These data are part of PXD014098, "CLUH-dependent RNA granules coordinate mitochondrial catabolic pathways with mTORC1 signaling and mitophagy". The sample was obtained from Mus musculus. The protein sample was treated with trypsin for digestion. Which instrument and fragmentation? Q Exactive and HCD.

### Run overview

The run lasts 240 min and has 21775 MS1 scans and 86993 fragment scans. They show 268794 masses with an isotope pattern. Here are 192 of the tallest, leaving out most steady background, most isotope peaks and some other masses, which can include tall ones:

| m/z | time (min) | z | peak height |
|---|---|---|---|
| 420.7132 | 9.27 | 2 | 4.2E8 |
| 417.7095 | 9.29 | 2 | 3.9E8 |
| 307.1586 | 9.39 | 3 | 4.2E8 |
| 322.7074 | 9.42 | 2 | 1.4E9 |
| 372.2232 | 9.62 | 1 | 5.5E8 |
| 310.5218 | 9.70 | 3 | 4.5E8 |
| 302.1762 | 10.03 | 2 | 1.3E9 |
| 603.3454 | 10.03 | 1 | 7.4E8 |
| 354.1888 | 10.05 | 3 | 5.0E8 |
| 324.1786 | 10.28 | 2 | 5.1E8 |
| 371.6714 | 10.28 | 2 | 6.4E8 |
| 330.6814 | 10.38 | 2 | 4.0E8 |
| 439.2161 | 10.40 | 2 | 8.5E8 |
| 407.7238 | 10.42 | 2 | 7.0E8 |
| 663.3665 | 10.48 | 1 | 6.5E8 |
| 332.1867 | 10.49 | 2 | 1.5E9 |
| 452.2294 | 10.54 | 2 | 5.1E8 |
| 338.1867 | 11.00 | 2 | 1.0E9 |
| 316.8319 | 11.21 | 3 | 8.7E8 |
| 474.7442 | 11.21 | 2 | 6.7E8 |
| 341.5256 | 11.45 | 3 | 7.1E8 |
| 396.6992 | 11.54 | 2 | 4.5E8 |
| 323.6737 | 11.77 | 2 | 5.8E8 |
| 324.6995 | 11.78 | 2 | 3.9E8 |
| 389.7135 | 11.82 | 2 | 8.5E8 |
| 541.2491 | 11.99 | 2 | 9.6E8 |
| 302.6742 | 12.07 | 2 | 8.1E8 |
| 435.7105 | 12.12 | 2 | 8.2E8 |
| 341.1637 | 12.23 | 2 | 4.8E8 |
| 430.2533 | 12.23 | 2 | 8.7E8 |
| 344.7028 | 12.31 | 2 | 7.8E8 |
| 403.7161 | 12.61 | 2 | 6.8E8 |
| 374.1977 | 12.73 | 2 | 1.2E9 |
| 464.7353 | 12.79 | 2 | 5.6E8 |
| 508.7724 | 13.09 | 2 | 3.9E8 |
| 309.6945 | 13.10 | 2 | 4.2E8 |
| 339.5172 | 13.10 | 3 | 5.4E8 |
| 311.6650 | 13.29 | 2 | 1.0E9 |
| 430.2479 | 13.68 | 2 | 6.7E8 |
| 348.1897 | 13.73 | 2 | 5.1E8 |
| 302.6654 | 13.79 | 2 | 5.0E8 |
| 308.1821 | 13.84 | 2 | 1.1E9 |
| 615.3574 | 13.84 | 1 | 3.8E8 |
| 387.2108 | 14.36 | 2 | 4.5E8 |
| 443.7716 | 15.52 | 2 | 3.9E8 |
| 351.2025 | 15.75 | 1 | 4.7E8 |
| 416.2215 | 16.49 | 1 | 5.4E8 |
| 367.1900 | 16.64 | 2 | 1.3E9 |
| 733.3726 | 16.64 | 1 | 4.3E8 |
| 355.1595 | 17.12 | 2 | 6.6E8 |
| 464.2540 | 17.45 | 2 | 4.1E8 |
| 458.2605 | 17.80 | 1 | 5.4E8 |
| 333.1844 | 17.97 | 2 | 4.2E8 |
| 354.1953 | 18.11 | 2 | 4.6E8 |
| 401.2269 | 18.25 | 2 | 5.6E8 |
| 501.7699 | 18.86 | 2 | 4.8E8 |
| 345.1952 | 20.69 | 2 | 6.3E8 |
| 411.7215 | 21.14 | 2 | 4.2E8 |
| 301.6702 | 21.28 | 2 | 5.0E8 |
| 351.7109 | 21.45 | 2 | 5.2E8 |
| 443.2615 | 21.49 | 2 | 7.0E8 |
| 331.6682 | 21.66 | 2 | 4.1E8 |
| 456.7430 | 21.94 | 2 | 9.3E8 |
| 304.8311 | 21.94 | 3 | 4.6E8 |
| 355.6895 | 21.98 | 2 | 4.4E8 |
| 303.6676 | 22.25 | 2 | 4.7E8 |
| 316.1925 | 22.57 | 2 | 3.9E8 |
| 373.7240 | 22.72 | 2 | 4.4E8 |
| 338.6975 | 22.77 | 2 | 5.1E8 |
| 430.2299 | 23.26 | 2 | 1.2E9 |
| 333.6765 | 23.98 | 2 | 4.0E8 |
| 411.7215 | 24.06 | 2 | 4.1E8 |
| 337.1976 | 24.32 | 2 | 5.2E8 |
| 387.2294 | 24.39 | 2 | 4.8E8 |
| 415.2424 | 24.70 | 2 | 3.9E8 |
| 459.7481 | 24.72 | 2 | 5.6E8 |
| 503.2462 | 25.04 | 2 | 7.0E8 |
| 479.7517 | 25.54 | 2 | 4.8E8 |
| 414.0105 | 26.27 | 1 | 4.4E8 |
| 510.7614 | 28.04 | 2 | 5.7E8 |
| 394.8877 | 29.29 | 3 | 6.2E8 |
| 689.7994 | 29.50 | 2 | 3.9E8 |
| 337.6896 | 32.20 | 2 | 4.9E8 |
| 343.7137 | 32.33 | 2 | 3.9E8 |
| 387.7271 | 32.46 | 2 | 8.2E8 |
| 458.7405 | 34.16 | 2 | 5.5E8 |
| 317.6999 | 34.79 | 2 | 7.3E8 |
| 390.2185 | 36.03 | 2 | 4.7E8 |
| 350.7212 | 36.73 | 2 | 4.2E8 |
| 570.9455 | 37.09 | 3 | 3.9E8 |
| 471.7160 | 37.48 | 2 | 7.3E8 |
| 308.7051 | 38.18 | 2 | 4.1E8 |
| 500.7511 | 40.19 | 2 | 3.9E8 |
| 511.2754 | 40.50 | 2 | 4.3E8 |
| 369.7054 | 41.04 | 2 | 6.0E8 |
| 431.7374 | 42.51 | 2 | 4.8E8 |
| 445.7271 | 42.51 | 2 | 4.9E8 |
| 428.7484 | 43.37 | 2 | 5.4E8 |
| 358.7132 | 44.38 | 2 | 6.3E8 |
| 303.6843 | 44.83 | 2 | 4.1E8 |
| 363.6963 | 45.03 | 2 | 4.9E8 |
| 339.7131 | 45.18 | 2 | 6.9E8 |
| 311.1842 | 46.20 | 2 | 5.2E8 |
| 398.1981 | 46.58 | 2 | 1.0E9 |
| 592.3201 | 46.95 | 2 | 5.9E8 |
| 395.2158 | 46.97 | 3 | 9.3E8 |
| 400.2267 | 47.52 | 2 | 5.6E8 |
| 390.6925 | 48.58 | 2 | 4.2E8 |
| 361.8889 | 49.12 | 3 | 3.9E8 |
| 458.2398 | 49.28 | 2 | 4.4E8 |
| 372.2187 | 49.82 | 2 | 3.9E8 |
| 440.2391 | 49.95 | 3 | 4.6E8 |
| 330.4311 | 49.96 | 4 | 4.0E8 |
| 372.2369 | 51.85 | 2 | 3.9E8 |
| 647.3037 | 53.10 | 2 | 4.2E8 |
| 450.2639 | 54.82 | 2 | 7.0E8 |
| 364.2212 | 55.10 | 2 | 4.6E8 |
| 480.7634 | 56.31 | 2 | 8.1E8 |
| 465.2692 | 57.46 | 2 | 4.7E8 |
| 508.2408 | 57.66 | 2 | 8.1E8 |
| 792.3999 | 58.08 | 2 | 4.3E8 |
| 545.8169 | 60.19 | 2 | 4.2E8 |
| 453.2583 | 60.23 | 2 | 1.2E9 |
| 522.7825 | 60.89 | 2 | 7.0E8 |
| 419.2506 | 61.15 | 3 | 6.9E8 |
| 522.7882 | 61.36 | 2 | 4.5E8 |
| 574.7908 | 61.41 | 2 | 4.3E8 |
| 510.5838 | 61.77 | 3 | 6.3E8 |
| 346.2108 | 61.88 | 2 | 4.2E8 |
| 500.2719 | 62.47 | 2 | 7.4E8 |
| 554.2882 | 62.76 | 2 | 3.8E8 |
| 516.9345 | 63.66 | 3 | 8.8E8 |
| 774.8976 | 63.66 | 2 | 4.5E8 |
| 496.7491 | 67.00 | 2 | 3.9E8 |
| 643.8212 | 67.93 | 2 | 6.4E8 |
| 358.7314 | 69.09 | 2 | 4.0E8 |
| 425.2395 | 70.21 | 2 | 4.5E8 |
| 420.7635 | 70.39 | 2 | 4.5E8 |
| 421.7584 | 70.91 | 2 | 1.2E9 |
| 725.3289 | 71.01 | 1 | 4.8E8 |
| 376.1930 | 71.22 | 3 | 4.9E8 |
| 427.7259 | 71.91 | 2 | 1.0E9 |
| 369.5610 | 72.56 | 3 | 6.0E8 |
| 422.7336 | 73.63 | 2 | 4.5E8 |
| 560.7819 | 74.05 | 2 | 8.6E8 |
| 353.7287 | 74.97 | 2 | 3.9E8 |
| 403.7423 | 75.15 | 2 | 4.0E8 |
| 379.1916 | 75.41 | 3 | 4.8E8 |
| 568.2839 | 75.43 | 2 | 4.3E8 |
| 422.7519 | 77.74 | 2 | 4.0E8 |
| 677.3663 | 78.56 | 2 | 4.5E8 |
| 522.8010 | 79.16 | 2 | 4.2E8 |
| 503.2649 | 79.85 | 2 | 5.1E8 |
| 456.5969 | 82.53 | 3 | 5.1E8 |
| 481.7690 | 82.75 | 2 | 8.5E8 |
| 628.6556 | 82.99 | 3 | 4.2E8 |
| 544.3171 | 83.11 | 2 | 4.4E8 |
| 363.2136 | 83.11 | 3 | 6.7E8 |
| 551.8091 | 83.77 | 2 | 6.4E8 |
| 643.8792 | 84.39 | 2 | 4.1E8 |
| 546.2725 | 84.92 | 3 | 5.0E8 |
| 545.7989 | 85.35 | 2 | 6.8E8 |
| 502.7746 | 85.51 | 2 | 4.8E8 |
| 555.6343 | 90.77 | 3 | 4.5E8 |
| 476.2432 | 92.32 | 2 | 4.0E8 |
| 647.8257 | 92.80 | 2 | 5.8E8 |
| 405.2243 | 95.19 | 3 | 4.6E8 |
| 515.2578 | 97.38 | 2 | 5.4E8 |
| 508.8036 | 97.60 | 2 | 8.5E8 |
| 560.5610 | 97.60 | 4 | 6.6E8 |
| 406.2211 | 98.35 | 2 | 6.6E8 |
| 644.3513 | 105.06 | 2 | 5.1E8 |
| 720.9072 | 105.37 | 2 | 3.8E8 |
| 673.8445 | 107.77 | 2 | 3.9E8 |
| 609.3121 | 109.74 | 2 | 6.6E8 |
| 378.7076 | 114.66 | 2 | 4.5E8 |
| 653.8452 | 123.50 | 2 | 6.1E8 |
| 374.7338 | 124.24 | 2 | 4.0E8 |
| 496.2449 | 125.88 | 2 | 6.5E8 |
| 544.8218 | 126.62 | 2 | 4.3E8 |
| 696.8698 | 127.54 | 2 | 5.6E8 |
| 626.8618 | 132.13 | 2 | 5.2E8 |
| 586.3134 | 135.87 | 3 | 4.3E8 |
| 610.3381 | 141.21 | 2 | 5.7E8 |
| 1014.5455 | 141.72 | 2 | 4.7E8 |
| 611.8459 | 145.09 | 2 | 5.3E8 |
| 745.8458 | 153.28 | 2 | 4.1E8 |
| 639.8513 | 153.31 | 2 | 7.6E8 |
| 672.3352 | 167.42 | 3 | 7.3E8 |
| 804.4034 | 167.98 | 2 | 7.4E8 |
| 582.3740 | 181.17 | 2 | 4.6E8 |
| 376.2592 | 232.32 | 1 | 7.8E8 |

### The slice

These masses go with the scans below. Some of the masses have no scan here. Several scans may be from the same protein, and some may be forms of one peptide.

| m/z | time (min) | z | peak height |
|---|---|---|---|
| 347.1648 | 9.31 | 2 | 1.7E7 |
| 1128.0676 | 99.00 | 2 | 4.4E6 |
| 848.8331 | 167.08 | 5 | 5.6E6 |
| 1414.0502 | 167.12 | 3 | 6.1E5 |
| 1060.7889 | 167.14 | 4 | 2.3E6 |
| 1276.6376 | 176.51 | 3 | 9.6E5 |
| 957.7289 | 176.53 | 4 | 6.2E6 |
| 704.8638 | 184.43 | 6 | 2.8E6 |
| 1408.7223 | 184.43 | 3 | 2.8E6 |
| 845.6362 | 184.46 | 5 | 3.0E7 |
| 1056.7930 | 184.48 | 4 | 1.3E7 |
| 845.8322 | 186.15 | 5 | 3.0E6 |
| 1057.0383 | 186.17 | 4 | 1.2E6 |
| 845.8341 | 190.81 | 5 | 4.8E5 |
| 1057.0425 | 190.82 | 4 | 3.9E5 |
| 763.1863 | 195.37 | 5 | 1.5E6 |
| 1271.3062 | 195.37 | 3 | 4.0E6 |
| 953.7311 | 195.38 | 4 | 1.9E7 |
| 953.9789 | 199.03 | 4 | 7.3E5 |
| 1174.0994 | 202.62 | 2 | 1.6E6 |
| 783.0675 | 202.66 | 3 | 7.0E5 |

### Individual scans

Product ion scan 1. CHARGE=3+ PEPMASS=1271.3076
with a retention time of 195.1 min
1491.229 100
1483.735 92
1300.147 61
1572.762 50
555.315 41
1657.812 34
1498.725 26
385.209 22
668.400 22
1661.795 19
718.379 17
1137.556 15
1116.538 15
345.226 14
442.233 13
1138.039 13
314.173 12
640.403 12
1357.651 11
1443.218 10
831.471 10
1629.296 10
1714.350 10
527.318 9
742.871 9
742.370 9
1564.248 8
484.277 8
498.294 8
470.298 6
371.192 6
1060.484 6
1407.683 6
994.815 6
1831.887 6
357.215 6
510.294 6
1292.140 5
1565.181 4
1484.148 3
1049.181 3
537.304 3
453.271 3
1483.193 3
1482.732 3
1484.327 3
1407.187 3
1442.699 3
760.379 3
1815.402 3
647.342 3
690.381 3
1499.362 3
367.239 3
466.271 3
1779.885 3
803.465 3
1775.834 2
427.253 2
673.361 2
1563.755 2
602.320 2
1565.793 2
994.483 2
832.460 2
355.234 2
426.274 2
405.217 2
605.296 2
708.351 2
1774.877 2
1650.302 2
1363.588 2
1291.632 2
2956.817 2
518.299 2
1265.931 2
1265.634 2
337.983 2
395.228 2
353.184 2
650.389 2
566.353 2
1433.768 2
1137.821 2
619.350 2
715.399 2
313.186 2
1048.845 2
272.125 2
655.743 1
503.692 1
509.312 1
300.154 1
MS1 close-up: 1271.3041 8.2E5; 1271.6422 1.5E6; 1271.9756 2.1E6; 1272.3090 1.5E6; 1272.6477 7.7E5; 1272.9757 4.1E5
ID: AIAELGIYPAVDPLDSTSRIMDPNIVGNEHYDVAR (good)
Source protein: ATP synthase F(1) complex catalytic subunit beta, mitochondrial (Atp5f1b, P56480)
Ion assignments:
300.15,ELG internal
314.17,IAE internal
345.23,y3
357.22,a4
371.19,AELG internal
385.21,b4
427.25,IAEL internal
470.30,a5
498.29,b5
527.32,a6
537.30,b6-H2O
555.32,b6
640.40,a7
650.39,b7-H2O
668.40,b7
742.37,y13 2+
742.87,y13 2+ isotope
760.38,y6
803.47,a8
831.47,b8
1060.48,y9
1137.56,y20 2+
1265.63,precursor-NH3 3+
1291.63,y23-NH3 2+
1292.14,y23-NH3 2+ isotope
1300.15,y23 2+
1357.65,y24 2+
1407.19,y25 2+
1407.68,y25 2+ isotope
1442.70,y26 2+
1483.74,y13
1491.23,y27 2+
1563.76,y28-H2O 2+
1564.25,y28-NH3 2+
1572.76,y28 2+
1629.30,y29 2+
1657.81,y30 2+
1714.35,y31 2+
1774.88,b33-H2O 2+

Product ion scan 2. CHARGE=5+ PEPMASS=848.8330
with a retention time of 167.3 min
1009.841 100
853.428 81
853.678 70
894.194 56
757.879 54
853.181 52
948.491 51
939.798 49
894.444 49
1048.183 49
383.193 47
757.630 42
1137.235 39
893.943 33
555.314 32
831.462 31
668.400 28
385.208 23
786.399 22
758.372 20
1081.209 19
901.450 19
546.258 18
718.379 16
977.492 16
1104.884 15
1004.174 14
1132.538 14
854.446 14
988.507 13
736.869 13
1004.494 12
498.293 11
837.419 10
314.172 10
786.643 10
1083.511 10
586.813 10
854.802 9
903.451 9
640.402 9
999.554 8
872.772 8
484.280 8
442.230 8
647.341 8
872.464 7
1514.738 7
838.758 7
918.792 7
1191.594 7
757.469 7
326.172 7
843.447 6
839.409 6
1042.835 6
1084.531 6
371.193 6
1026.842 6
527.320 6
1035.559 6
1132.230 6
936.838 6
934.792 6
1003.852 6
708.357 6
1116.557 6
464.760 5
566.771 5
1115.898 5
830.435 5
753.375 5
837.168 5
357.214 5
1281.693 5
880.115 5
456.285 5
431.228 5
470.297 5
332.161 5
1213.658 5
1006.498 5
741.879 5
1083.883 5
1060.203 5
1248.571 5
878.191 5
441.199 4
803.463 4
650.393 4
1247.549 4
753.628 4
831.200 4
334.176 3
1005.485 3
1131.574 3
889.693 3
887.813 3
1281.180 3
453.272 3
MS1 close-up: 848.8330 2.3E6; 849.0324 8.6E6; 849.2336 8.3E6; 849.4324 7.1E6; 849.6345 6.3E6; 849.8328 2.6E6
Relative to scan 1, this peptide measures about 428.23 Da heavier. Shared peaks include scan 1's b4, b5, b6, b7 and b8.
ID: AIAELGIYPAVDPLDSTSRIM(ox)DPNIVGNEHYDVARGVQK (firm)
Source protein: ATP synthase F(1) complex catalytic subunit beta, mitochondrial (Atp5f1b, P56480)
Ion assignments:
314.17,IAE internal
326.17,DPL internal
332.16,YPA internal
334.18,GIY internal
357.21,y3-NH3
371.19,AELG internal
383.19,PAVD internal
385.21,b4
431.23,GIYP internal
441.20,DPLD internal
470.30,a5
498.29,b5
527.32,a6
555.31,b6
586.81,y10 2+
640.40,a7
650.39,b7-H2O
668.40,b7
708.36,y12 2+
736.87,y13 2+
757.47,y7
786.40,y14 2+
803.46,a8
831.46,b8
838.76,y22 3+
901.45,y24 3+
939.80,y25 3+
948.49,y17 2+
977.49,y26 3+
999.55,b10
1009.84,y27 3+
1035.56,y9
1048.18,y28 3+
1081.21,y29 3+
1104.88,y30 3+
1137.24,y31 3+
1191.59,y32 3+
1213.66,b12

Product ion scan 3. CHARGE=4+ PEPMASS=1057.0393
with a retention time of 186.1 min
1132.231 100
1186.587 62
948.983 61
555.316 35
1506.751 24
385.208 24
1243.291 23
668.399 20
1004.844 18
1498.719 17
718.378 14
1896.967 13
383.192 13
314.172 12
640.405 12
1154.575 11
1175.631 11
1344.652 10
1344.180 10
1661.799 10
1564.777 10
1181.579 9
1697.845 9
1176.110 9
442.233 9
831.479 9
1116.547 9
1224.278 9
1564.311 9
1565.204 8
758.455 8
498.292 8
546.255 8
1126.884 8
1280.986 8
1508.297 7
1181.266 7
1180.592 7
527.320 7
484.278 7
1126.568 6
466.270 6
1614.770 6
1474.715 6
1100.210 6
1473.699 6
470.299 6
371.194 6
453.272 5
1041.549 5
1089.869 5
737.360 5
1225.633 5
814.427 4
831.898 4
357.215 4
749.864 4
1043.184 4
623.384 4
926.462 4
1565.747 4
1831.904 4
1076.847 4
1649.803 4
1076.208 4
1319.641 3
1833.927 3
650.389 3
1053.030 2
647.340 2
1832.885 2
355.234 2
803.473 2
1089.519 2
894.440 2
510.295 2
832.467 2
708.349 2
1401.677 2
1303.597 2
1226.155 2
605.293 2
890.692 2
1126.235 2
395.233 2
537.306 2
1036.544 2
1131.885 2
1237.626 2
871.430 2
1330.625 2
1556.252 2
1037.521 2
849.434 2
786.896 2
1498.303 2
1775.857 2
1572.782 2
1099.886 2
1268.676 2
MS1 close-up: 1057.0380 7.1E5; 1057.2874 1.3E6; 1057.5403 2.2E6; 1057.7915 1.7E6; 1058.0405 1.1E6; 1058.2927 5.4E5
Against scan 2, this peptide measures about 15.00 Da lighter. Shared peaks include scan 2's b4, b5, b6 and b7. Moved by the same mass, divided by the ion's charge: scan 2's y27 3+ to 1004.84, y28 3+ to 1043.18, y29 3+ to 1076.21, y30 3+ to 1099.89, y31 3+ to 1132.23.
ID: AIAELGIYPAVDPLDSTSRIMDPNIVGNEHYDVARGVQ(deam)K (fair)
Source protein: ATP synthase F(1) complex catalytic subunit beta, mitochondrial (Atp5f1b, P56480), if the peptide is right
Ion assignments:
314.17,IAE internal
357.22,y3-H2O
371.19,AELG internal
383.19,PAVD internal
385.21,b4
470.30,a5
498.29,b5
527.32,a6
537.31,b6-H2O
555.32,b6
640.41,a7
650.39,b7-H2O
668.40,b7
737.36,y13 2+
758.46,y7
786.90,y14 2+
948.98,y17 2+
1004.84,y27 3+
1036.54,y9
1043.18,y28 3+
1076.21,y29 3+
1099.89,y30 3+
1132.23,y31 3+
1186.59,y32 3+
1224.28,y33 3+
1243.29,y34 3+
1280.99,y35 3+
1344.18,y24 2+
1401.68,y25 2+
1473.70,y13
1474.72,y13 isotope
1506.75,y27 2+
1572.78,y14
1697.85,y31 2+
1896.97,y17

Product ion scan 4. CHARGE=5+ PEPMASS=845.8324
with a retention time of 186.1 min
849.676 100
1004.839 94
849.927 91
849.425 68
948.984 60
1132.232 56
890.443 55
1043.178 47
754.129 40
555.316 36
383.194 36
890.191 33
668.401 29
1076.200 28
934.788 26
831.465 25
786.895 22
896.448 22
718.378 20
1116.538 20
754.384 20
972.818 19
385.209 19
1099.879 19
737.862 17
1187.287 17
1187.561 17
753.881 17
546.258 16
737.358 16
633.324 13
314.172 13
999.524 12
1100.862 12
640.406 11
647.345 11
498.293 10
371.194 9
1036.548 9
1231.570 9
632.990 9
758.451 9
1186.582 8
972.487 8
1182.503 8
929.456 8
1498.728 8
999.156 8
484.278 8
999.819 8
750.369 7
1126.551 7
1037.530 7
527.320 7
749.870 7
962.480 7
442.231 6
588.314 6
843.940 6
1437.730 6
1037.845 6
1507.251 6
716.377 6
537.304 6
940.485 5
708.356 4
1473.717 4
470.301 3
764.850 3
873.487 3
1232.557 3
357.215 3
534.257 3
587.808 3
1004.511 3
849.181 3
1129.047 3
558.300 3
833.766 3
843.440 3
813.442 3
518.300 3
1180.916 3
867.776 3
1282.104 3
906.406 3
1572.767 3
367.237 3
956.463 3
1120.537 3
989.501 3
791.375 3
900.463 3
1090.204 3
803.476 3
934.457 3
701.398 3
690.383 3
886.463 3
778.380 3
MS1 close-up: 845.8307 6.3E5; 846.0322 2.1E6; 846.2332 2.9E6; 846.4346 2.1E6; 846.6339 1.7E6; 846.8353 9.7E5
Relative to scan 2, the neutral mass is about 15.00 Da lighter. The peaks in common include scan 2's b4, b5, b6, b7 and b8. Shifted by that mass, divided by the ion's charge: that scan's y24 3+ to 896.45, y25 3+ to 934.79, y26 3+ to 972.49, y27 3+ to 1004.84, y28 3+ to 1043.18.
ID: AIAELGIYPAVDPLDSTSRIMDPNIVGNEHYDVARGVQ(deam)K (good)
Source protein: ATP synthase F(1) complex catalytic subunit beta, mitochondrial (Atp5f1b, P56480)
Ion assignments:
314.17,IAE internal
357.22,y3-H2O
371.19,AELG internal
383.19,PAVD internal
385.21,b4
470.30,a5
498.29,b5
527.32,a6
537.30,b6-H2O
555.32,b6
632.99,y17 3+
633.32,y17 3+ isotope
640.41,a7
668.40,b7
737.36,y13 2+
737.86,y13 2+ isotope
758.45,y7
778.38,y14-NH3 2+
786.90,y14 2+
831.47,b8
843.44,y15 2+
843.94,y15 2+ isotope
873.49,y8
896.45,y24 3+
900.46,y16 2+
934.79,y25 3+
948.98,y17 2+
972.49,y26 3+
972.82,y26 3+ isotope
1004.84,y27 3+
1036.55,y9
1043.18,y28 3+
1076.20,y29 3+
1099.88,y30 3+
1132.23,y31 3+
1186.58,y32 3+
1473.72,y13
1572.77,y14

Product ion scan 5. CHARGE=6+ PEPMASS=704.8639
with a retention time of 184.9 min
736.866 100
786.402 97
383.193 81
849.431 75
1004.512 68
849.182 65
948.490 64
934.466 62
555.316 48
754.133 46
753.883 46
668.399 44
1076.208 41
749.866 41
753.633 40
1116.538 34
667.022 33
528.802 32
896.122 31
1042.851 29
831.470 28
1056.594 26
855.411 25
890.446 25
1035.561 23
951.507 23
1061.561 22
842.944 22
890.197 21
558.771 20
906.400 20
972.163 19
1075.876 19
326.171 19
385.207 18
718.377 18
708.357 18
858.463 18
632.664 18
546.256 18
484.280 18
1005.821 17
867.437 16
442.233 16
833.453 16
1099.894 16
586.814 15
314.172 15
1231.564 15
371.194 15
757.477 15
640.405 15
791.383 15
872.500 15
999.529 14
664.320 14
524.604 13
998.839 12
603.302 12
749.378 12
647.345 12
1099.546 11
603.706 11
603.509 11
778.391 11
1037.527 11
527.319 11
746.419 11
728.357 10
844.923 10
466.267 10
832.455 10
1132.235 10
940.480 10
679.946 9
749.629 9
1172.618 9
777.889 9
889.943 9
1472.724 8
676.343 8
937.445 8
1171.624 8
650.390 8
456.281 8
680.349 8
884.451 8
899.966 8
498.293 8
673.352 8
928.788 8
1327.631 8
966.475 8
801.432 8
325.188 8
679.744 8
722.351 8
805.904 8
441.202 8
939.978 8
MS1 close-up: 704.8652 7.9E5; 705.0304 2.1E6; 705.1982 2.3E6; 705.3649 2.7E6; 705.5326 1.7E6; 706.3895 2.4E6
Against scan 4, this peptide measures about 0.99 Da lighter. Shared peaks include that scan's b4, b5, b6, b7 and b8. Shifted by that mass, divided by the ion's charge: scan 4's y7 to 757.48, y8 to 872.50, y9 to 1035.56, y13 to 1472.72, y13 2+ to 736.87.
ID: AIAELGIYPAVDPLDSTSRIMDPNIVGNEHYDVARGVQK (firm)
Source protein: ATP synthase F(1) complex catalytic subunit beta, mitochondrial (Atp5f1b, P56480)
Ion assignments:
314.17,IAE internal
325.19,PNI internal
326.17,DPL internal
371.19,AELG internal
383.19,PAVD internal
385.21,b4
441.20,DPLD internal
498.29,b5
524.60,y14 3+
527.32,a6
555.32,b6
586.81,y10 2+
632.66,y17 3+
640.41,a7
650.39,b7-H2O
668.40,b7
708.36,y12 2+
728.36,y13-NH3 2+
736.87,y13 2+
757.48,y7
777.89,y14-NH3 2+
778.39,y14-NH3 2+ isotope
786.40,y14 2+
831.47,b8
842.94,y15 2+
872.50,y8
896.12,y24 3+
899.97,y16 2+
934.47,y25 3+
939.98,y17-NH3 2+
940.48,y17-NH3 2+ isotope
948.49,y17 2+
972.16,y26 3+
1004.51,y27 3+
1035.56,y9
1042.85,y28 3+
1075.88,y29 3+
1076.21,y29 3+ isotope
1099.55,y30 3+
1172.62,y10
1472.72,y13

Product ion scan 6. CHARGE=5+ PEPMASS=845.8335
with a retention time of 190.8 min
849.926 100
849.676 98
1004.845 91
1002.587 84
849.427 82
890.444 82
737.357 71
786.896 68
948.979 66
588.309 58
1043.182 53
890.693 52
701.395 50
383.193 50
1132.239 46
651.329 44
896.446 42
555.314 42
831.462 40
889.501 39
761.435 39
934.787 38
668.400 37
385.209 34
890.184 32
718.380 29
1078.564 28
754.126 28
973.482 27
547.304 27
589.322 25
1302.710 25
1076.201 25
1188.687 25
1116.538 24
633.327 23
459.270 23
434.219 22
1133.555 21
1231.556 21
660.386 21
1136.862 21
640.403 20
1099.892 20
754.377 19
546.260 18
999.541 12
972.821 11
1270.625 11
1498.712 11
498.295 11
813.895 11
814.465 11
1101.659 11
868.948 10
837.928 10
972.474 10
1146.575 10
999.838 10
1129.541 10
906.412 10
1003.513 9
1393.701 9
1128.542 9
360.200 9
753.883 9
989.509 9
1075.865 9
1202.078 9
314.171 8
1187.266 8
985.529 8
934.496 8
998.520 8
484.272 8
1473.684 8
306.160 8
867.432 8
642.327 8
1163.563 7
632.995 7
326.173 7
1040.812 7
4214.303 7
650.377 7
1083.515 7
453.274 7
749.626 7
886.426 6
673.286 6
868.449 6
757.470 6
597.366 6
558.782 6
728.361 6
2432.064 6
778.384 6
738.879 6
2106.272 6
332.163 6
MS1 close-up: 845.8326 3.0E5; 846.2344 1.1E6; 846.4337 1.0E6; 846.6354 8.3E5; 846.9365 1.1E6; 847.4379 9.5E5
Same precursor as scan 4, but 5 min later. A modification may sit on another residue here, which would move the fragments between the two sites. Recurring here: that scan's y24 3+, y25 3+, y26 3+, y27 3+, y28 3+, y29 3+, y30 3+ and y31 3+.
ID: AIAELGIYPAVDPLDSTSRIMDPNIVGN(deam)EHYDVARGVQK (good)
Source protein: ATP synthase F(1) complex catalytic subunit beta, mitochondrial (Atp5f1b, P56480)
Ion assignments:
314.17,IAE internal
326.17,DPL internal
332.16,YPA internal
383.19,PAVD internal
385.21,b4
498.30,b5
555.31,b6
633.00,y17 3+
640.40,a7
642.33,y11-H2O 2+
650.38,b7-H2O
651.33,y11 2+
668.40,b7
728.36,y13-H2O 2+
737.36,y13 2+
757.47,y7
778.38,y14-NH3 2+
786.90,y14 2+
831.46,b8
867.43,y23 3+
896.45,y24 3+
934.79,y25 3+
948.98,y17 2+
972.47,y26 3+
985.53,b19 2+
999.54,b10
1004.85,y27 3+
1043.18,y28 3+
1076.20,y29 3+
1099.89,y30 3+
1128.54,y20 2+
1132.24,y31 3+
1270.63,b24 2+
1473.68,y13

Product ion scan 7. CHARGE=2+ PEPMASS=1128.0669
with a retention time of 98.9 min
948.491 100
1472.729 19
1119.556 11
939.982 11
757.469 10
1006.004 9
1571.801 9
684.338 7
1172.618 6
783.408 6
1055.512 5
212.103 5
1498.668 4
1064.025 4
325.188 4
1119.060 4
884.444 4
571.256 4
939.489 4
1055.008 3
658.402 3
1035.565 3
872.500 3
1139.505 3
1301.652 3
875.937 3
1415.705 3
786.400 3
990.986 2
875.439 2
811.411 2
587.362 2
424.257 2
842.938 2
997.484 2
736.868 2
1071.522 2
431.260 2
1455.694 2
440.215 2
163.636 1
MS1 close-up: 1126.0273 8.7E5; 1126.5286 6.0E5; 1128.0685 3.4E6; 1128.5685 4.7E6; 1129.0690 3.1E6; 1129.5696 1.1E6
Against scan 5, the neutral mass is about 1969.02 Da lighter. The peaks in common include scan 5's y8, y9, y10, y13, y13 2+, y14 2+, y15 2+ and y17 2+.
ID: IMDPNIVGNEHYDVARGVQK (firm)
Source protein: ATP synthase F(1) complex catalytic subunit beta, mitochondrial (Atp5f1b, P56480)
Ion assignments:
212.10,PN internal
325.19,PNI internal
424.26,PNIV internal
431.26,y4
440.22,DPNI internal
571.26,b5
587.36,y5
658.40,y6
684.34,b6
736.87,y13 2+
757.47,y7
783.41,b7
786.40,y14 2+
842.94,y15 2+
872.50,y8
939.49,y17-H2O 2+
939.98,y17-NH3 2+
948.49,y17 2+
990.99,b18 2+
997.48,y18-NH3 2+
1006.00,y18 2+
1035.57,y9
1055.01,b19 2+
1055.51,b19 2+ isotope
1071.52,y19 2+
1119.06,precursor-H2O 2+
1119.56,precursor-NH3 2+
1172.62,y10
1301.65,y11
1415.71,y12
1455.69,y13-NH3
1472.73,y13
1498.67,b13
1571.80,y14

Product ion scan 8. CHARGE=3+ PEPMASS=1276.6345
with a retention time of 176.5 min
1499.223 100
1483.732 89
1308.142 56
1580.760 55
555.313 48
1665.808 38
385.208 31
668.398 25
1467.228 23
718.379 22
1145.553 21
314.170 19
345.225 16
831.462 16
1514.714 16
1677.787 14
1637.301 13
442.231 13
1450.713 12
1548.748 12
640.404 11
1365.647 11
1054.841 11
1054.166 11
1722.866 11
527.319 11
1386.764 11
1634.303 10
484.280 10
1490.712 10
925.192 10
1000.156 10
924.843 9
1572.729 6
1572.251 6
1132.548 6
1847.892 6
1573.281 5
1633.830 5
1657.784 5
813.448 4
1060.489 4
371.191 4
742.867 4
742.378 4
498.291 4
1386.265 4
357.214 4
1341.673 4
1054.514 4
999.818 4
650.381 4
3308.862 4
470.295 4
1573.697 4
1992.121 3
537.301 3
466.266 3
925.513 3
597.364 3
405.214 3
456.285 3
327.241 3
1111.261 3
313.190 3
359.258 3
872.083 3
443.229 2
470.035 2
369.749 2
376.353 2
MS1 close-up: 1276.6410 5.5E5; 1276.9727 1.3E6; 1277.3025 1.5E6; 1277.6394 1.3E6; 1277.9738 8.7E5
Relative to scan 1, the neutral mass is about 15.98 Da heavier. Shared peaks include scan 1's b5, b6, b7, b8, y3, y9, y13 and y13 2+. Moved by the same mass, divided by the ion's charge: that scan's y20 2+ to 1145.55, y23 2+ to 1308.14, y24 2+ to 1365.65, y26 2+ to 1450.71, y27 2+ to 1499.22.
ID: AIAELGIYPAVDPLDSTSRIM(ox)DPNIVGNEHYDVAR (good)
Source protein: ATP synthase F(1) complex catalytic subunit beta, mitochondrial (Atp5f1b, P56480)
Ion assignments:
314.17,IAE internal
345.23,y3
357.21,a4
371.19,AELG internal
385.21,b4
443.23,y4-NH3
470.30,a5
498.29,b5
527.32,a6
537.30,b6-H2O
555.31,b6
640.40,a7
650.38,b7-H2O
668.40,b7
742.38,y13 2+
813.45,b8-H2O
831.46,b8
1060.49,y9
1145.55,y20 2+
1308.14,y23 2+
1365.65,y24 2+
1450.71,y26 2+
1467.23,y27-CH4SO 2+
1483.73,y13
1490.71,y27-NH3 2+
1499.22,y27 2+
1548.75,y28-CH4SO 2+
1572.25,y28-NH3 2+
1580.76,y28 2+
1637.30,y29 2+
1665.81,y30 2+

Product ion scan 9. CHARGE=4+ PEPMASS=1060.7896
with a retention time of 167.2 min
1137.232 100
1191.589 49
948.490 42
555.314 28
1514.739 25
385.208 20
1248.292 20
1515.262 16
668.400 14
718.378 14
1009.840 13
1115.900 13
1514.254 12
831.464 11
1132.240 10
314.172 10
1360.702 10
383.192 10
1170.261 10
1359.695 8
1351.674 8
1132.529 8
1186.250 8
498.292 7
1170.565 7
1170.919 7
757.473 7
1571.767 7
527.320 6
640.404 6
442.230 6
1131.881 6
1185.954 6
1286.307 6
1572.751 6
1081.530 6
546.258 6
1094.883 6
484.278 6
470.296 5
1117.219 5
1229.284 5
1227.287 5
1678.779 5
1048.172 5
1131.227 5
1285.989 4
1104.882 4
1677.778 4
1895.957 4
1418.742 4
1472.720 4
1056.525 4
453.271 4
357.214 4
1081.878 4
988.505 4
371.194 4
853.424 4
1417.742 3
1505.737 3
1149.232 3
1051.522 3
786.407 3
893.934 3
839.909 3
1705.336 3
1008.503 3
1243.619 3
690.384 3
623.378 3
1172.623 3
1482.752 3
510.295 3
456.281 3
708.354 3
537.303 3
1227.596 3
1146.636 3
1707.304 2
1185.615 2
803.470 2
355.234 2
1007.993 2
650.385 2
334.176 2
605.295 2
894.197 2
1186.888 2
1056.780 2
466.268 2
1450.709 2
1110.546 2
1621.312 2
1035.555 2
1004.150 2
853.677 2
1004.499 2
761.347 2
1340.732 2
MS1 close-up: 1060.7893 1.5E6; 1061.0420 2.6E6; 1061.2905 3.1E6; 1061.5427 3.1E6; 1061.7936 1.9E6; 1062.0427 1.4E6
The same neutral mass as scan 2, in a different charge state and at about the same time. The peaks in common include scan 2's y12 2+, y14 2+, y17 2+, y27 3+, y28 3+, y30 3+, y31 3+ and y32 3+.
ID: AIAELGIYPAVDPLDSTSRIM(ox)DPNIVGNEHYDVARGVQK (good)
Source protein: ATP synthase F(1) complex catalytic subunit beta, mitochondrial (Atp5f1b, P56480)
Ion assignments:
314.17,IAE internal
334.18,GIY internal
357.21,y3-NH3
371.19,AELG internal
383.19,PAVD internal
385.21,b4
470.30,a5
498.29,b5
527.32,a6
537.30,b6-H2O
555.31,b6
640.40,a7
650.39,b7-H2O
668.40,b7
708.35,y12 2+
757.47,y7
786.41,y14 2+
803.47,a8
831.46,b8
948.49,y17 2+
1009.84,y27 3+
1035.56,y9
1048.17,y28 3+
1056.53,precursor-NH3 4+
1056.78,precursor-NH3 4+ isotope
1104.88,y30 3+
1137.23,y31 3+
1172.62,y10
1191.59,y32 3+
1229.28,y33 3+
1248.29,y34 3+
1285.99,y35 3+
1351.67,y24 2+
1472.72,y13
1505.74,y27-NH3 2+
1514.25,y27 2+
1621.31,y29 2+
1705.34,y31 2+
1895.96,y17

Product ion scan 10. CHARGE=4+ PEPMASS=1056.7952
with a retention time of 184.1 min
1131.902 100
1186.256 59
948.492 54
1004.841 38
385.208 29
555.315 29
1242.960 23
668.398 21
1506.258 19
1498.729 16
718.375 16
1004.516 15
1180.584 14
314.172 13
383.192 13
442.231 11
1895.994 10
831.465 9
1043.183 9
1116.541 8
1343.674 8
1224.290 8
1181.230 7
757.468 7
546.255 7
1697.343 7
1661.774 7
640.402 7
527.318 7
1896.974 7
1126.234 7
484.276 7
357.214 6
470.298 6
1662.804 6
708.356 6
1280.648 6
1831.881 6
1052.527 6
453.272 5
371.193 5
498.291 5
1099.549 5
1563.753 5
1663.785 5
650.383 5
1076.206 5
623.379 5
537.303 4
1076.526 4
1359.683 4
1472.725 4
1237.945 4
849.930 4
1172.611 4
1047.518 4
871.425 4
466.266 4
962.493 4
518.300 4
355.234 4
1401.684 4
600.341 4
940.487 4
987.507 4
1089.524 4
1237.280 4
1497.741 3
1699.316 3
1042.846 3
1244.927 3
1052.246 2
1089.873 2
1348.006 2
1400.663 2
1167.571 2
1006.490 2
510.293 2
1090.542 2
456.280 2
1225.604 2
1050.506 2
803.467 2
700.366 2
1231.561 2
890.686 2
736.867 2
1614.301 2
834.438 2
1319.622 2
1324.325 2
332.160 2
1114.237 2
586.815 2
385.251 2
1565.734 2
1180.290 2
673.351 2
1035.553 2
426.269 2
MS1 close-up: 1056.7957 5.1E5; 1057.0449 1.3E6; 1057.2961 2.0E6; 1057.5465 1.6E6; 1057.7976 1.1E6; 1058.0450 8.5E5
Same neutral mass as scan 5, at another charge. The peaks in common include scan 5's y10 2+, y12 2+, y13, y13 2+, y17 2+, y27 3+, y28 3+ and y30 3+.
ID: AIAELGIYPAVDPLDSTSRIMDPNIVGNEHYDVARGVQK (good)
Source protein: ATP synthase F(1) complex catalytic subunit beta, mitochondrial (Atp5f1b, P56480)
Ion assignments:
314.17,IAE internal
332.16,YPA internal
357.21,y3-NH3
371.19,AELG internal
383.19,PAVD internal
385.21,b4
470.30,a5
498.29,b5
527.32,a6
537.30,b6-H2O
555.32,b6
586.82,y10 2+
640.40,a7
650.38,b7-H2O
668.40,b7
708.36,y12 2+
736.87,y13 2+
757.47,y7
803.47,a8
831.47,b8
834.44,y15-NH3 2+
948.49,y17 2+
1004.52,y27 3+
1004.84,y27 3+ isotope
1035.55,y9
1042.85,y28 3+
1043.18,y28 3+ isotope
1052.53,precursor-NH3 4+
1099.55,y30 3+
1131.90,y31 3+
1172.61,y10
1186.26,y32 3+
1242.96,y34 3+
1280.65,y35 3+
1343.67,y24 2+
1472.73,y13
1497.74,y27-NH3 2+
1506.26,y27 2+
1563.75,y28 2+
1697.34,y31 2+
1895.99,y17

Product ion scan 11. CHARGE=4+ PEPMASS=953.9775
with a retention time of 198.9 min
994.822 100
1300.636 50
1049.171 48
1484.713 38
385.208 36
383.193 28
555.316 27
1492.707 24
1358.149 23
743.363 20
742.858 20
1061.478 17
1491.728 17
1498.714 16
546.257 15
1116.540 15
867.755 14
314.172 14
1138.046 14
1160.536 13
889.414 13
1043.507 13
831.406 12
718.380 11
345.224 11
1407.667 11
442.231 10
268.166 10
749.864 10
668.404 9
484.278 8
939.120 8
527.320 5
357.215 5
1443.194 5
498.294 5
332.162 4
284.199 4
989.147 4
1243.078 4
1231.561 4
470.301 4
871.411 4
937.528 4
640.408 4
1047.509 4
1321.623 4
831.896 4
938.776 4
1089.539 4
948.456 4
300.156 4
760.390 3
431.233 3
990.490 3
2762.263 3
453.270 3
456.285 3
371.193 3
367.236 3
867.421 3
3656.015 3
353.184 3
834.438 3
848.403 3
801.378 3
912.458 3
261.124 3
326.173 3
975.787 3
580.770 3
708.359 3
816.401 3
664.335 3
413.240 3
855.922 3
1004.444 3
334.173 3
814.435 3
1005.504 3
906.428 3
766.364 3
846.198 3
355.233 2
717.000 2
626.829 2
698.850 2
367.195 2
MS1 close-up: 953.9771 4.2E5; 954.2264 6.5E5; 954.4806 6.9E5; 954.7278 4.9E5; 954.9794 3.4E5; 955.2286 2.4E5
Against scan 1, the neutral mass is about 0.98 Da heavier. Recurring here: scan 1's b4, b5, b6, b7 and y3. Moved by the same mass, divided by the ion's charge: that scan's y9 to 1061.48, y13 to 1484.71, y13 2+ to 742.86, y20 2+ to 1138.05, y23 2+ to 1300.64.
ID: AIAELGIYPAVDPLDSTSRIMDPNIVGN(deam)EHYDVAR (good)
Source protein: ATP synthase F(1) complex catalytic subunit beta, mitochondrial (Atp5f1b, P56480)
Ion assignments:
261.12,YP internal
268.17,PAV internal
284.20,LGI internal
300.16,ELG internal
314.17,IAE internal
326.17,DPL internal
332.16,YPA internal
345.22,y3
357.22,a4
367.20,b4-H2O
371.19,AELG internal
383.19,PAVD internal
385.21,b4
413.24,ELGI internal
431.23,GIYP internal
470.30,a5
498.29,b5
527.32,a6
555.32,b6
580.77,y10 2+
640.41,a7
668.40,b7
742.86,y13 2+
743.36,y13 2+ isotope
867.42,y23 3+
871.41,y7-H2O
889.41,y7
938.78,y25 3+
994.82,y27 3+
1004.44,y8
1049.17,y28 3+
1061.48,y9
1138.05,y20 2+
1160.54,y10
1243.08,y22-H2O 2+
1300.64,y23 2+
1358.15,y24 2+
1407.67,y25 2+
1443.19,y26 2+
1484.71,y13
1491.73,y27 2+

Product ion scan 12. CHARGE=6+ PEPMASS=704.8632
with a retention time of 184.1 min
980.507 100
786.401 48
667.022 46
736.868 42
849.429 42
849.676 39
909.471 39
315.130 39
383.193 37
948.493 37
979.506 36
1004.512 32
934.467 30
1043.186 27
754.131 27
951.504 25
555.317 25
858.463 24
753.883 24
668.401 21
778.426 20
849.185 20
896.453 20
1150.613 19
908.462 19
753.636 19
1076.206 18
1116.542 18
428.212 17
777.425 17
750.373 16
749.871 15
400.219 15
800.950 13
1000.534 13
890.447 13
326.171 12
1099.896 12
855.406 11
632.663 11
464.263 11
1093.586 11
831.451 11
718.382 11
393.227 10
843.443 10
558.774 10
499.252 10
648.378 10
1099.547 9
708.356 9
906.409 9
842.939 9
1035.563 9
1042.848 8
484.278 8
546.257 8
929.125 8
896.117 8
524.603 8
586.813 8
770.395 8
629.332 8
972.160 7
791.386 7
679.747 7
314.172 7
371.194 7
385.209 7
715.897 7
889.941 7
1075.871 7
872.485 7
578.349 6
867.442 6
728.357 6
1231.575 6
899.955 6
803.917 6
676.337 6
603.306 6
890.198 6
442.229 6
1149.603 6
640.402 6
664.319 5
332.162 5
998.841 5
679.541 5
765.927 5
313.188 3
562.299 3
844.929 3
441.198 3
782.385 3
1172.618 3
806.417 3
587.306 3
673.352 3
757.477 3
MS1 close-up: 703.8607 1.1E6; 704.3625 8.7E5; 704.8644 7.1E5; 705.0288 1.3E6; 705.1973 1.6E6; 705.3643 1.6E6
Same precursor as scan 5. Shared peaks include that scan's y17 3+, y24 3+, y25 3+, y26 3+, y27 3+, y28 3+, y29 3+ and y30 3+.
ID: AIAELGIYPAVDPLDSTSRIMDPNIVGNEHYDVARGVQK (firm)
Source protein: ATP synthase F(1) complex catalytic subunit beta, mitochondrial (Atp5f1b, P56480)
Ion assignments:
314.17,IAE internal
326.17,DPL internal
332.16,YPA internal
371.19,AELG internal
383.19,PAVD internal
385.21,b4
441.20,DPLD internal
524.60,y14 3+
555.32,b6
562.30,y15 3+
586.81,y10 2+
632.66,y17 3+
640.40,a7
668.40,b7
708.36,y12 2+
728.36,y13-NH3 2+
736.87,y13 2+
757.48,y7
786.40,y14 2+
842.94,y15 2+
843.44,y15 2+ isotope
896.12,y24 3+
896.45,y24 3+ isotope
899.96,y16 2+
934.47,y25 3+
948.49,y17 2+
972.16,y26 3+
1004.51,y27 3+
1035.56,y9
1042.85,y28 3+
1043.19,y28 3+ isotope
1075.87,y29 3+
1076.21,y29 3+ isotope
1099.55,y30 3+
1172.62,y10
Apparently also in the isolation window: DAAGIAMEAIAFAR (2+, m/z 703.86): b4 315.13, y3 393.23, b5 428.21, y4 464.26, b6 499.25, y7 777.43, y8 908.46, y9 979.51, y11 1149.60

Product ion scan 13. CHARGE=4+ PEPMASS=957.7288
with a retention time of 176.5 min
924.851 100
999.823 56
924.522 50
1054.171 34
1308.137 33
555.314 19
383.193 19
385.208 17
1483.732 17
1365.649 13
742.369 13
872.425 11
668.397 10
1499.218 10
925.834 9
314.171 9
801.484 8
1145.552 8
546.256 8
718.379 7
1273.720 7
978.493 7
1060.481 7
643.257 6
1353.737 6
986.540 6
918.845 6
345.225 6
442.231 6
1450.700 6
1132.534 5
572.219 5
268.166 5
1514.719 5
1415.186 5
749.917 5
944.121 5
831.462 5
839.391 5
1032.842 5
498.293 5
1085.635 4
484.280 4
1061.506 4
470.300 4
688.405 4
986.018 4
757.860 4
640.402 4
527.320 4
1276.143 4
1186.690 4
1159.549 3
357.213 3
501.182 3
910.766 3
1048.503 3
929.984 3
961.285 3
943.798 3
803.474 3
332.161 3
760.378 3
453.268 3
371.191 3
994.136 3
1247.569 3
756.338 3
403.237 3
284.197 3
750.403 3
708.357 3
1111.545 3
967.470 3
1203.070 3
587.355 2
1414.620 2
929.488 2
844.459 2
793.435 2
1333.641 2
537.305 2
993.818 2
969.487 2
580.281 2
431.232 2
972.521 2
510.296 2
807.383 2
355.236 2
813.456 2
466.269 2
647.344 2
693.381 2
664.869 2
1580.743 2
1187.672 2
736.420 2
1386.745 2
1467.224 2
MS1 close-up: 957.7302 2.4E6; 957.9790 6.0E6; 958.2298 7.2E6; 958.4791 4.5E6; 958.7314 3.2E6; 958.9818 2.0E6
Same neutral mass as scan 8, at another charge and at about the same time. The peaks in common include scan 8's y13, y13 2+, y20 2+, y23 2+, y24 2+, y26 2+, y27 2+ and y28 2+.
ID: AIAELGIYPAVDPLDSTSRIM(ox)DPNIVGNEHYDVAR (good)
Source protein: ATP synthase F(1) complex catalytic subunit beta, mitochondrial (Atp5f1b, P56480)
Ion assignments:
268.17,PAV internal
284.20,LGI internal
314.17,IAE internal
332.16,YPA internal
345.23,y3
357.21,a4
371.19,AELG internal
383.19,PAVD internal
385.21,b4
431.23,GIYP internal
470.30,a5
498.29,b5
527.32,a6
537.31,b6-H2O
555.31,b6
580.28,y10 2+
640.40,a7
668.40,b7
742.37,y13 2+
760.38,y6
813.46,b8-H2O
831.46,b8
872.43,y23 3+
910.77,y24 3+
943.80,y25 3+
967.47,y26 3+
999.82,y27 3+
1054.17,y28 3+
1060.48,y9
1145.55,y20 2+
1159.55,y10
1203.07,y21 2+
1308.14,y23 2+
1333.64,y24-CH4SO 2+
1365.65,y24 2+
1415.19,y25 2+
1450.70,y26 2+
1467.22,y27-CH4SO 2+
1483.73,y13
1499.22,y27 2+
1580.74,y28 2+

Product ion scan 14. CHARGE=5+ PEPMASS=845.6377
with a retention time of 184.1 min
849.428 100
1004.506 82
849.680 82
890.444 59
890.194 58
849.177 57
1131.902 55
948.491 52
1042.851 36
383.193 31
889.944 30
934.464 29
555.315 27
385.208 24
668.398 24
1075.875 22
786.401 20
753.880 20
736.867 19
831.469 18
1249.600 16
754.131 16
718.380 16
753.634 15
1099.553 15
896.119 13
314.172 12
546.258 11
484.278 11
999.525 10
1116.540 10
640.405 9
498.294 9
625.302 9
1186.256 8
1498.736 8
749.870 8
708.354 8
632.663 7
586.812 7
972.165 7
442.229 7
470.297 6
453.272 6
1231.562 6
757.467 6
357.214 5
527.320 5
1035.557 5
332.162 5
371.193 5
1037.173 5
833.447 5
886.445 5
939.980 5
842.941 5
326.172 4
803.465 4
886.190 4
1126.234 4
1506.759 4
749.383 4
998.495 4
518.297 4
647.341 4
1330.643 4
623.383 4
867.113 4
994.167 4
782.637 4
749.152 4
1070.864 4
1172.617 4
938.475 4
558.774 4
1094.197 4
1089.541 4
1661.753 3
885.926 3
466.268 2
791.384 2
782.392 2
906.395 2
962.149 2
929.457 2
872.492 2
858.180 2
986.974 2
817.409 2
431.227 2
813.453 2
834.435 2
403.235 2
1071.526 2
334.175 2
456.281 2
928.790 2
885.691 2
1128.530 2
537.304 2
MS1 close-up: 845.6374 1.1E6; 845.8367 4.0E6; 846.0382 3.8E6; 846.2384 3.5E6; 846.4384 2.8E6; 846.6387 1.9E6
Same neutral mass as scan 10, at another charge and at about the same time. Recurring here: scan 10's y12 2+, y13 2+, y17 2+, y27 3+, y28 3+, y30 3+, y31 3+ and y32 3+.
ID: AIAELGIYPAVDPLDSTSRIMDPNIVGNEHYDVARGVQK (firm)
Source protein: ATP synthase F(1) complex catalytic subunit beta, mitochondrial (Atp5f1b, P56480)
Ion assignments:
314.17,IAE internal
326.17,DPL internal
332.16,YPA internal
334.18,GIY internal
357.21,y3-NH3
371.19,AELG internal
383.19,PAVD internal
385.21,b4
431.23,GIYP internal
470.30,a5
498.29,b5
527.32,a6
537.30,b6-H2O
555.32,b6
586.81,y10 2+
632.66,y17 3+
640.41,a7
668.40,b7
708.35,y12 2+
736.87,y13 2+
757.47,y7
786.40,y14 2+
803.47,a8
813.45,b8-H2O
831.47,b8
834.44,y15-NH3 2+
842.94,y15 2+
867.11,y23 3+
872.49,y8
896.12,y24 3+
934.46,y25 3+
939.98,y17-NH3 2+
948.49,y17 2+
972.17,y26 3+
1004.51,y27 3+
1035.56,y9
1042.85,y28 3+
1071.53,y19 2+
1075.88,y29 3+
1099.55,y30 3+
1131.90,y31 3+
1172.62,y10
1186.26,y32 3+

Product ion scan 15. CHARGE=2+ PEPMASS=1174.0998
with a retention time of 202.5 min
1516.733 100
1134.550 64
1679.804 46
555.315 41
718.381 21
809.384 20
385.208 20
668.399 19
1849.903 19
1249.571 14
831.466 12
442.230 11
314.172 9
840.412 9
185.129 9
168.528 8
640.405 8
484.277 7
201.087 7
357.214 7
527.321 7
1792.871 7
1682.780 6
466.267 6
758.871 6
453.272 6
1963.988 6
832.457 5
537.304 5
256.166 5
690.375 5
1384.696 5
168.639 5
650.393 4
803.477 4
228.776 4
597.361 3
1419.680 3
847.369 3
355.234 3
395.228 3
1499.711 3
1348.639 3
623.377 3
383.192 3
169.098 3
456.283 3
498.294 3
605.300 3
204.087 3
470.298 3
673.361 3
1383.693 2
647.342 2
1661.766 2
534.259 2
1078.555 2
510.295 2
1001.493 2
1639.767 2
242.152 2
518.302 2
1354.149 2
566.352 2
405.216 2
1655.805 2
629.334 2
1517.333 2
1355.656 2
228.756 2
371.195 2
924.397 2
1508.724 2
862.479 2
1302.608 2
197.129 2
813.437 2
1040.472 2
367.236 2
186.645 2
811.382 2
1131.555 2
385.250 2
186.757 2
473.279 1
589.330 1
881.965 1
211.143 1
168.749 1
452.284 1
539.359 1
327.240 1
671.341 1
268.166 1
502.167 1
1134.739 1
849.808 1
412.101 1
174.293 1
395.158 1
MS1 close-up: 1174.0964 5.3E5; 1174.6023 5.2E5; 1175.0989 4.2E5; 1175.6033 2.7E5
Against scan 1, the neutral mass is about 1464.72 Da lighter. Recurring here: scan 1's b4, b5, b6, b7 and b8. Shifted by that mass, divided by the ion's charge: scan 1's y27 2+ to 758.87 (y14 2+ here).
ID: AIAELGIYPAVDPLDSTSRIMD (firm)
Source protein: ATP synthase F(1) complex catalytic subunit beta, mitochondrial (Atp5f1b, P56480)
Ion assignments:
169.10,PA internal
185.13,b2
201.09,AE internal
211.14,PL internal
256.17,b3
268.17,PAV internal
314.17,IAE internal
357.21,a4
371.20,AELG internal
383.19,PAVD internal
385.21,b4
470.30,a5
498.29,b5
527.32,a6
537.30,b6-H2O
555.32,b6
640.41,a7
650.39,b7-H2O
668.40,b7
758.87,y14 2+
809.38,y7
831.47,b8
1134.55,y10
1249.57,y11
1348.64,y12
1419.68,y13
1499.71,y14-NH3
1516.73,y14
1679.80,y15
1792.87,y16
1849.90,y17

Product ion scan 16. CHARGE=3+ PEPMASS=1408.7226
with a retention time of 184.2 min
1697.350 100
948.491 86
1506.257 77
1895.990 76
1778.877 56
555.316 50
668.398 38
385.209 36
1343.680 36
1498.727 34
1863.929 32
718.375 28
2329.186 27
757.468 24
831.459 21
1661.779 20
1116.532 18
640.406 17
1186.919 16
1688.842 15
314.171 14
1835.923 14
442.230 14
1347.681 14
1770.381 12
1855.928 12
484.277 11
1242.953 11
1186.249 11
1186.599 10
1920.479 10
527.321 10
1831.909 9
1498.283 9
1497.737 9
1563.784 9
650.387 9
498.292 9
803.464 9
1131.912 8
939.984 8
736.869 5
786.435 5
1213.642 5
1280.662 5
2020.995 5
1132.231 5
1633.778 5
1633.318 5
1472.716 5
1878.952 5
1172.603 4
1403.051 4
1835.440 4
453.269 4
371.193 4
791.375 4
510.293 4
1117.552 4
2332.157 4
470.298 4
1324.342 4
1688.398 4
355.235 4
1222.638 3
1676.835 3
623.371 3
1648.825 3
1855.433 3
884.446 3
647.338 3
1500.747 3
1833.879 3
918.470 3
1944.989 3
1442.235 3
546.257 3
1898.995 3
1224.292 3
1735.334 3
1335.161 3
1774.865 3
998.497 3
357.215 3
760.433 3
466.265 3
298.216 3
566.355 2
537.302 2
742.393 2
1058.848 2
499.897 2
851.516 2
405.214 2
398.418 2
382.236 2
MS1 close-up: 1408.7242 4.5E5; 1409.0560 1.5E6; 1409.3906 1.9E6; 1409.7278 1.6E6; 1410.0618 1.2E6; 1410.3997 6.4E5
Same neutral mass as scan 10, at another charge and at about the same time. Recurring here: scan 10's y13, y13 2+, y17, y17 2+, y24 2+, y27 2+, y28 2+ and y31 2+.
ID: AIAELGIYPAVDPLDSTSRIMDPNIVGNEHYDVARGVQK (good)
Source protein: ATP synthase F(1) complex catalytic subunit beta, mitochondrial (Atp5f1b, P56480)
Ion assignments:
314.17,IAE internal
357.22,y3-NH3
371.19,AELG internal
385.21,b4
470.30,a5
498.29,b5
527.32,a6
537.30,b6-H2O
555.32,b6
640.41,a7
650.39,b7-H2O
668.40,b7
736.87,y13 2+
757.47,y7
803.46,a8
831.46,b8
939.98,y17-NH3 2+
948.49,y17 2+
1172.60,y10
1213.64,b12
1335.16,y24-NH3 2+
1343.68,y24 2+
1403.05,precursor-NH3 3+
1472.72,y13
1497.74,y27-NH3 2+
1506.26,y27 2+
1563.78,y28 2+
1648.83,y30 2+
1676.84,b31 2+
1688.84,y31-NH3 2+
1697.35,y31 2+
1770.38,y32-NH3 2+
1774.87,b33-H2O 2+
1778.88,y32 2+
1835.44,y33 2+
1855.43,y34-NH3 2+
1855.93,y34-NH3 2+ isotope
1863.93,y34 2+
1878.95,y17-NH3
1895.99,y17
1920.48,y35 2+
2329.19,b22

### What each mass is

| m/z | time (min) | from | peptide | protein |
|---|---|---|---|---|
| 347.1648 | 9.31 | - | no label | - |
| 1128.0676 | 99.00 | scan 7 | IMDPNIVGNEHYDVARGVQK | Atp5f1b |
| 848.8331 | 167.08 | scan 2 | AIAELGIYPAVDPLDSTSRIM(ox)DPNIVGNEHYDVARGVQK | Atp5f1b |
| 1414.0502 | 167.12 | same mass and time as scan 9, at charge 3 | AIAELGIYPAVDPLDSTSRIM(ox)DPNIVGNEHYDVARGVQK | Atp5f1b |
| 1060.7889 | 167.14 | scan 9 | AIAELGIYPAVDPLDSTSRIM(ox)DPNIVGNEHYDVARGVQK | Atp5f1b |
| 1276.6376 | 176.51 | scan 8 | AIAELGIYPAVDPLDSTSRIM(ox)DPNIVGNEHYDVAR | Atp5f1b |
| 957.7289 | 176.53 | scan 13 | AIAELGIYPAVDPLDSTSRIM(ox)DPNIVGNEHYDVAR | Atp5f1b |
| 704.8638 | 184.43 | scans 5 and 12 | AIAELGIYPAVDPLDSTSRIMDPNIVGNEHYDVARGVQK | Atp5f1b |
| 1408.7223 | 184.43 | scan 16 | AIAELGIYPAVDPLDSTSRIMDPNIVGNEHYDVARGVQK | Atp5f1b |
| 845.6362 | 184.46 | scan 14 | AIAELGIYPAVDPLDSTSRIMDPNIVGNEHYDVARGVQK | Atp5f1b |
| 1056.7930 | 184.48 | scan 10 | AIAELGIYPAVDPLDSTSRIMDPNIVGNEHYDVARGVQK | Atp5f1b |
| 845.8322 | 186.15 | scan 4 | AIAELGIYPAVDPLDSTSRIMDPNIVGNEHYDVARGVQ(deam)K | Atp5f1b |
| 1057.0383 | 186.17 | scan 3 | AIAELGIYPAVDPLDSTSRIMDPNIVGNEHYDVARGVQ(deam)K (uncertain) | Atp5f1b, if the peptide is right |
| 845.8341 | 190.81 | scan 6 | AIAELGIYPAVDPLDSTSRIMDPNIVGN(deam)EHYDVARGVQK | Atp5f1b |
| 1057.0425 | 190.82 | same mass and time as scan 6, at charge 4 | AIAELGIYPAVDPLDSTSRIMDPNIVGN(deam)EHYDVARGVQK | Atp5f1b |
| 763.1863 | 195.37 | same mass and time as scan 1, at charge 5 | AIAELGIYPAVDPLDSTSRIMDPNIVGNEHYDVAR | Atp5f1b |
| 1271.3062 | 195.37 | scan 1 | AIAELGIYPAVDPLDSTSRIMDPNIVGNEHYDVAR | Atp5f1b |
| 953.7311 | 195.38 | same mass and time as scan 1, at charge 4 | AIAELGIYPAVDPLDSTSRIMDPNIVGNEHYDVAR | Atp5f1b |
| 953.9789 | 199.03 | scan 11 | AIAELGIYPAVDPLDSTSRIMDPNIVGN(deam)EHYDVAR | Atp5f1b |
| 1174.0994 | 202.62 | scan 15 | AIAELGIYPAVDPLDSTSRIMD | Atp5f1b |
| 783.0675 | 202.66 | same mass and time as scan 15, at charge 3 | AIAELGIYPAVDPLDSTSRIMD | Atp5f1b |

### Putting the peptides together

- Scans 1, 2, 4, 5, 6, 7, 8, 9, 10, 11, 12, 13, 14, 15 and 16: 4 peptides of ATP synthase F(1) complex catalytic subunit beta, mitochondrial (Atp5f1b, P56480). These scans cover residues 388-426 of its 529 residues. Scan 3 may belong here too.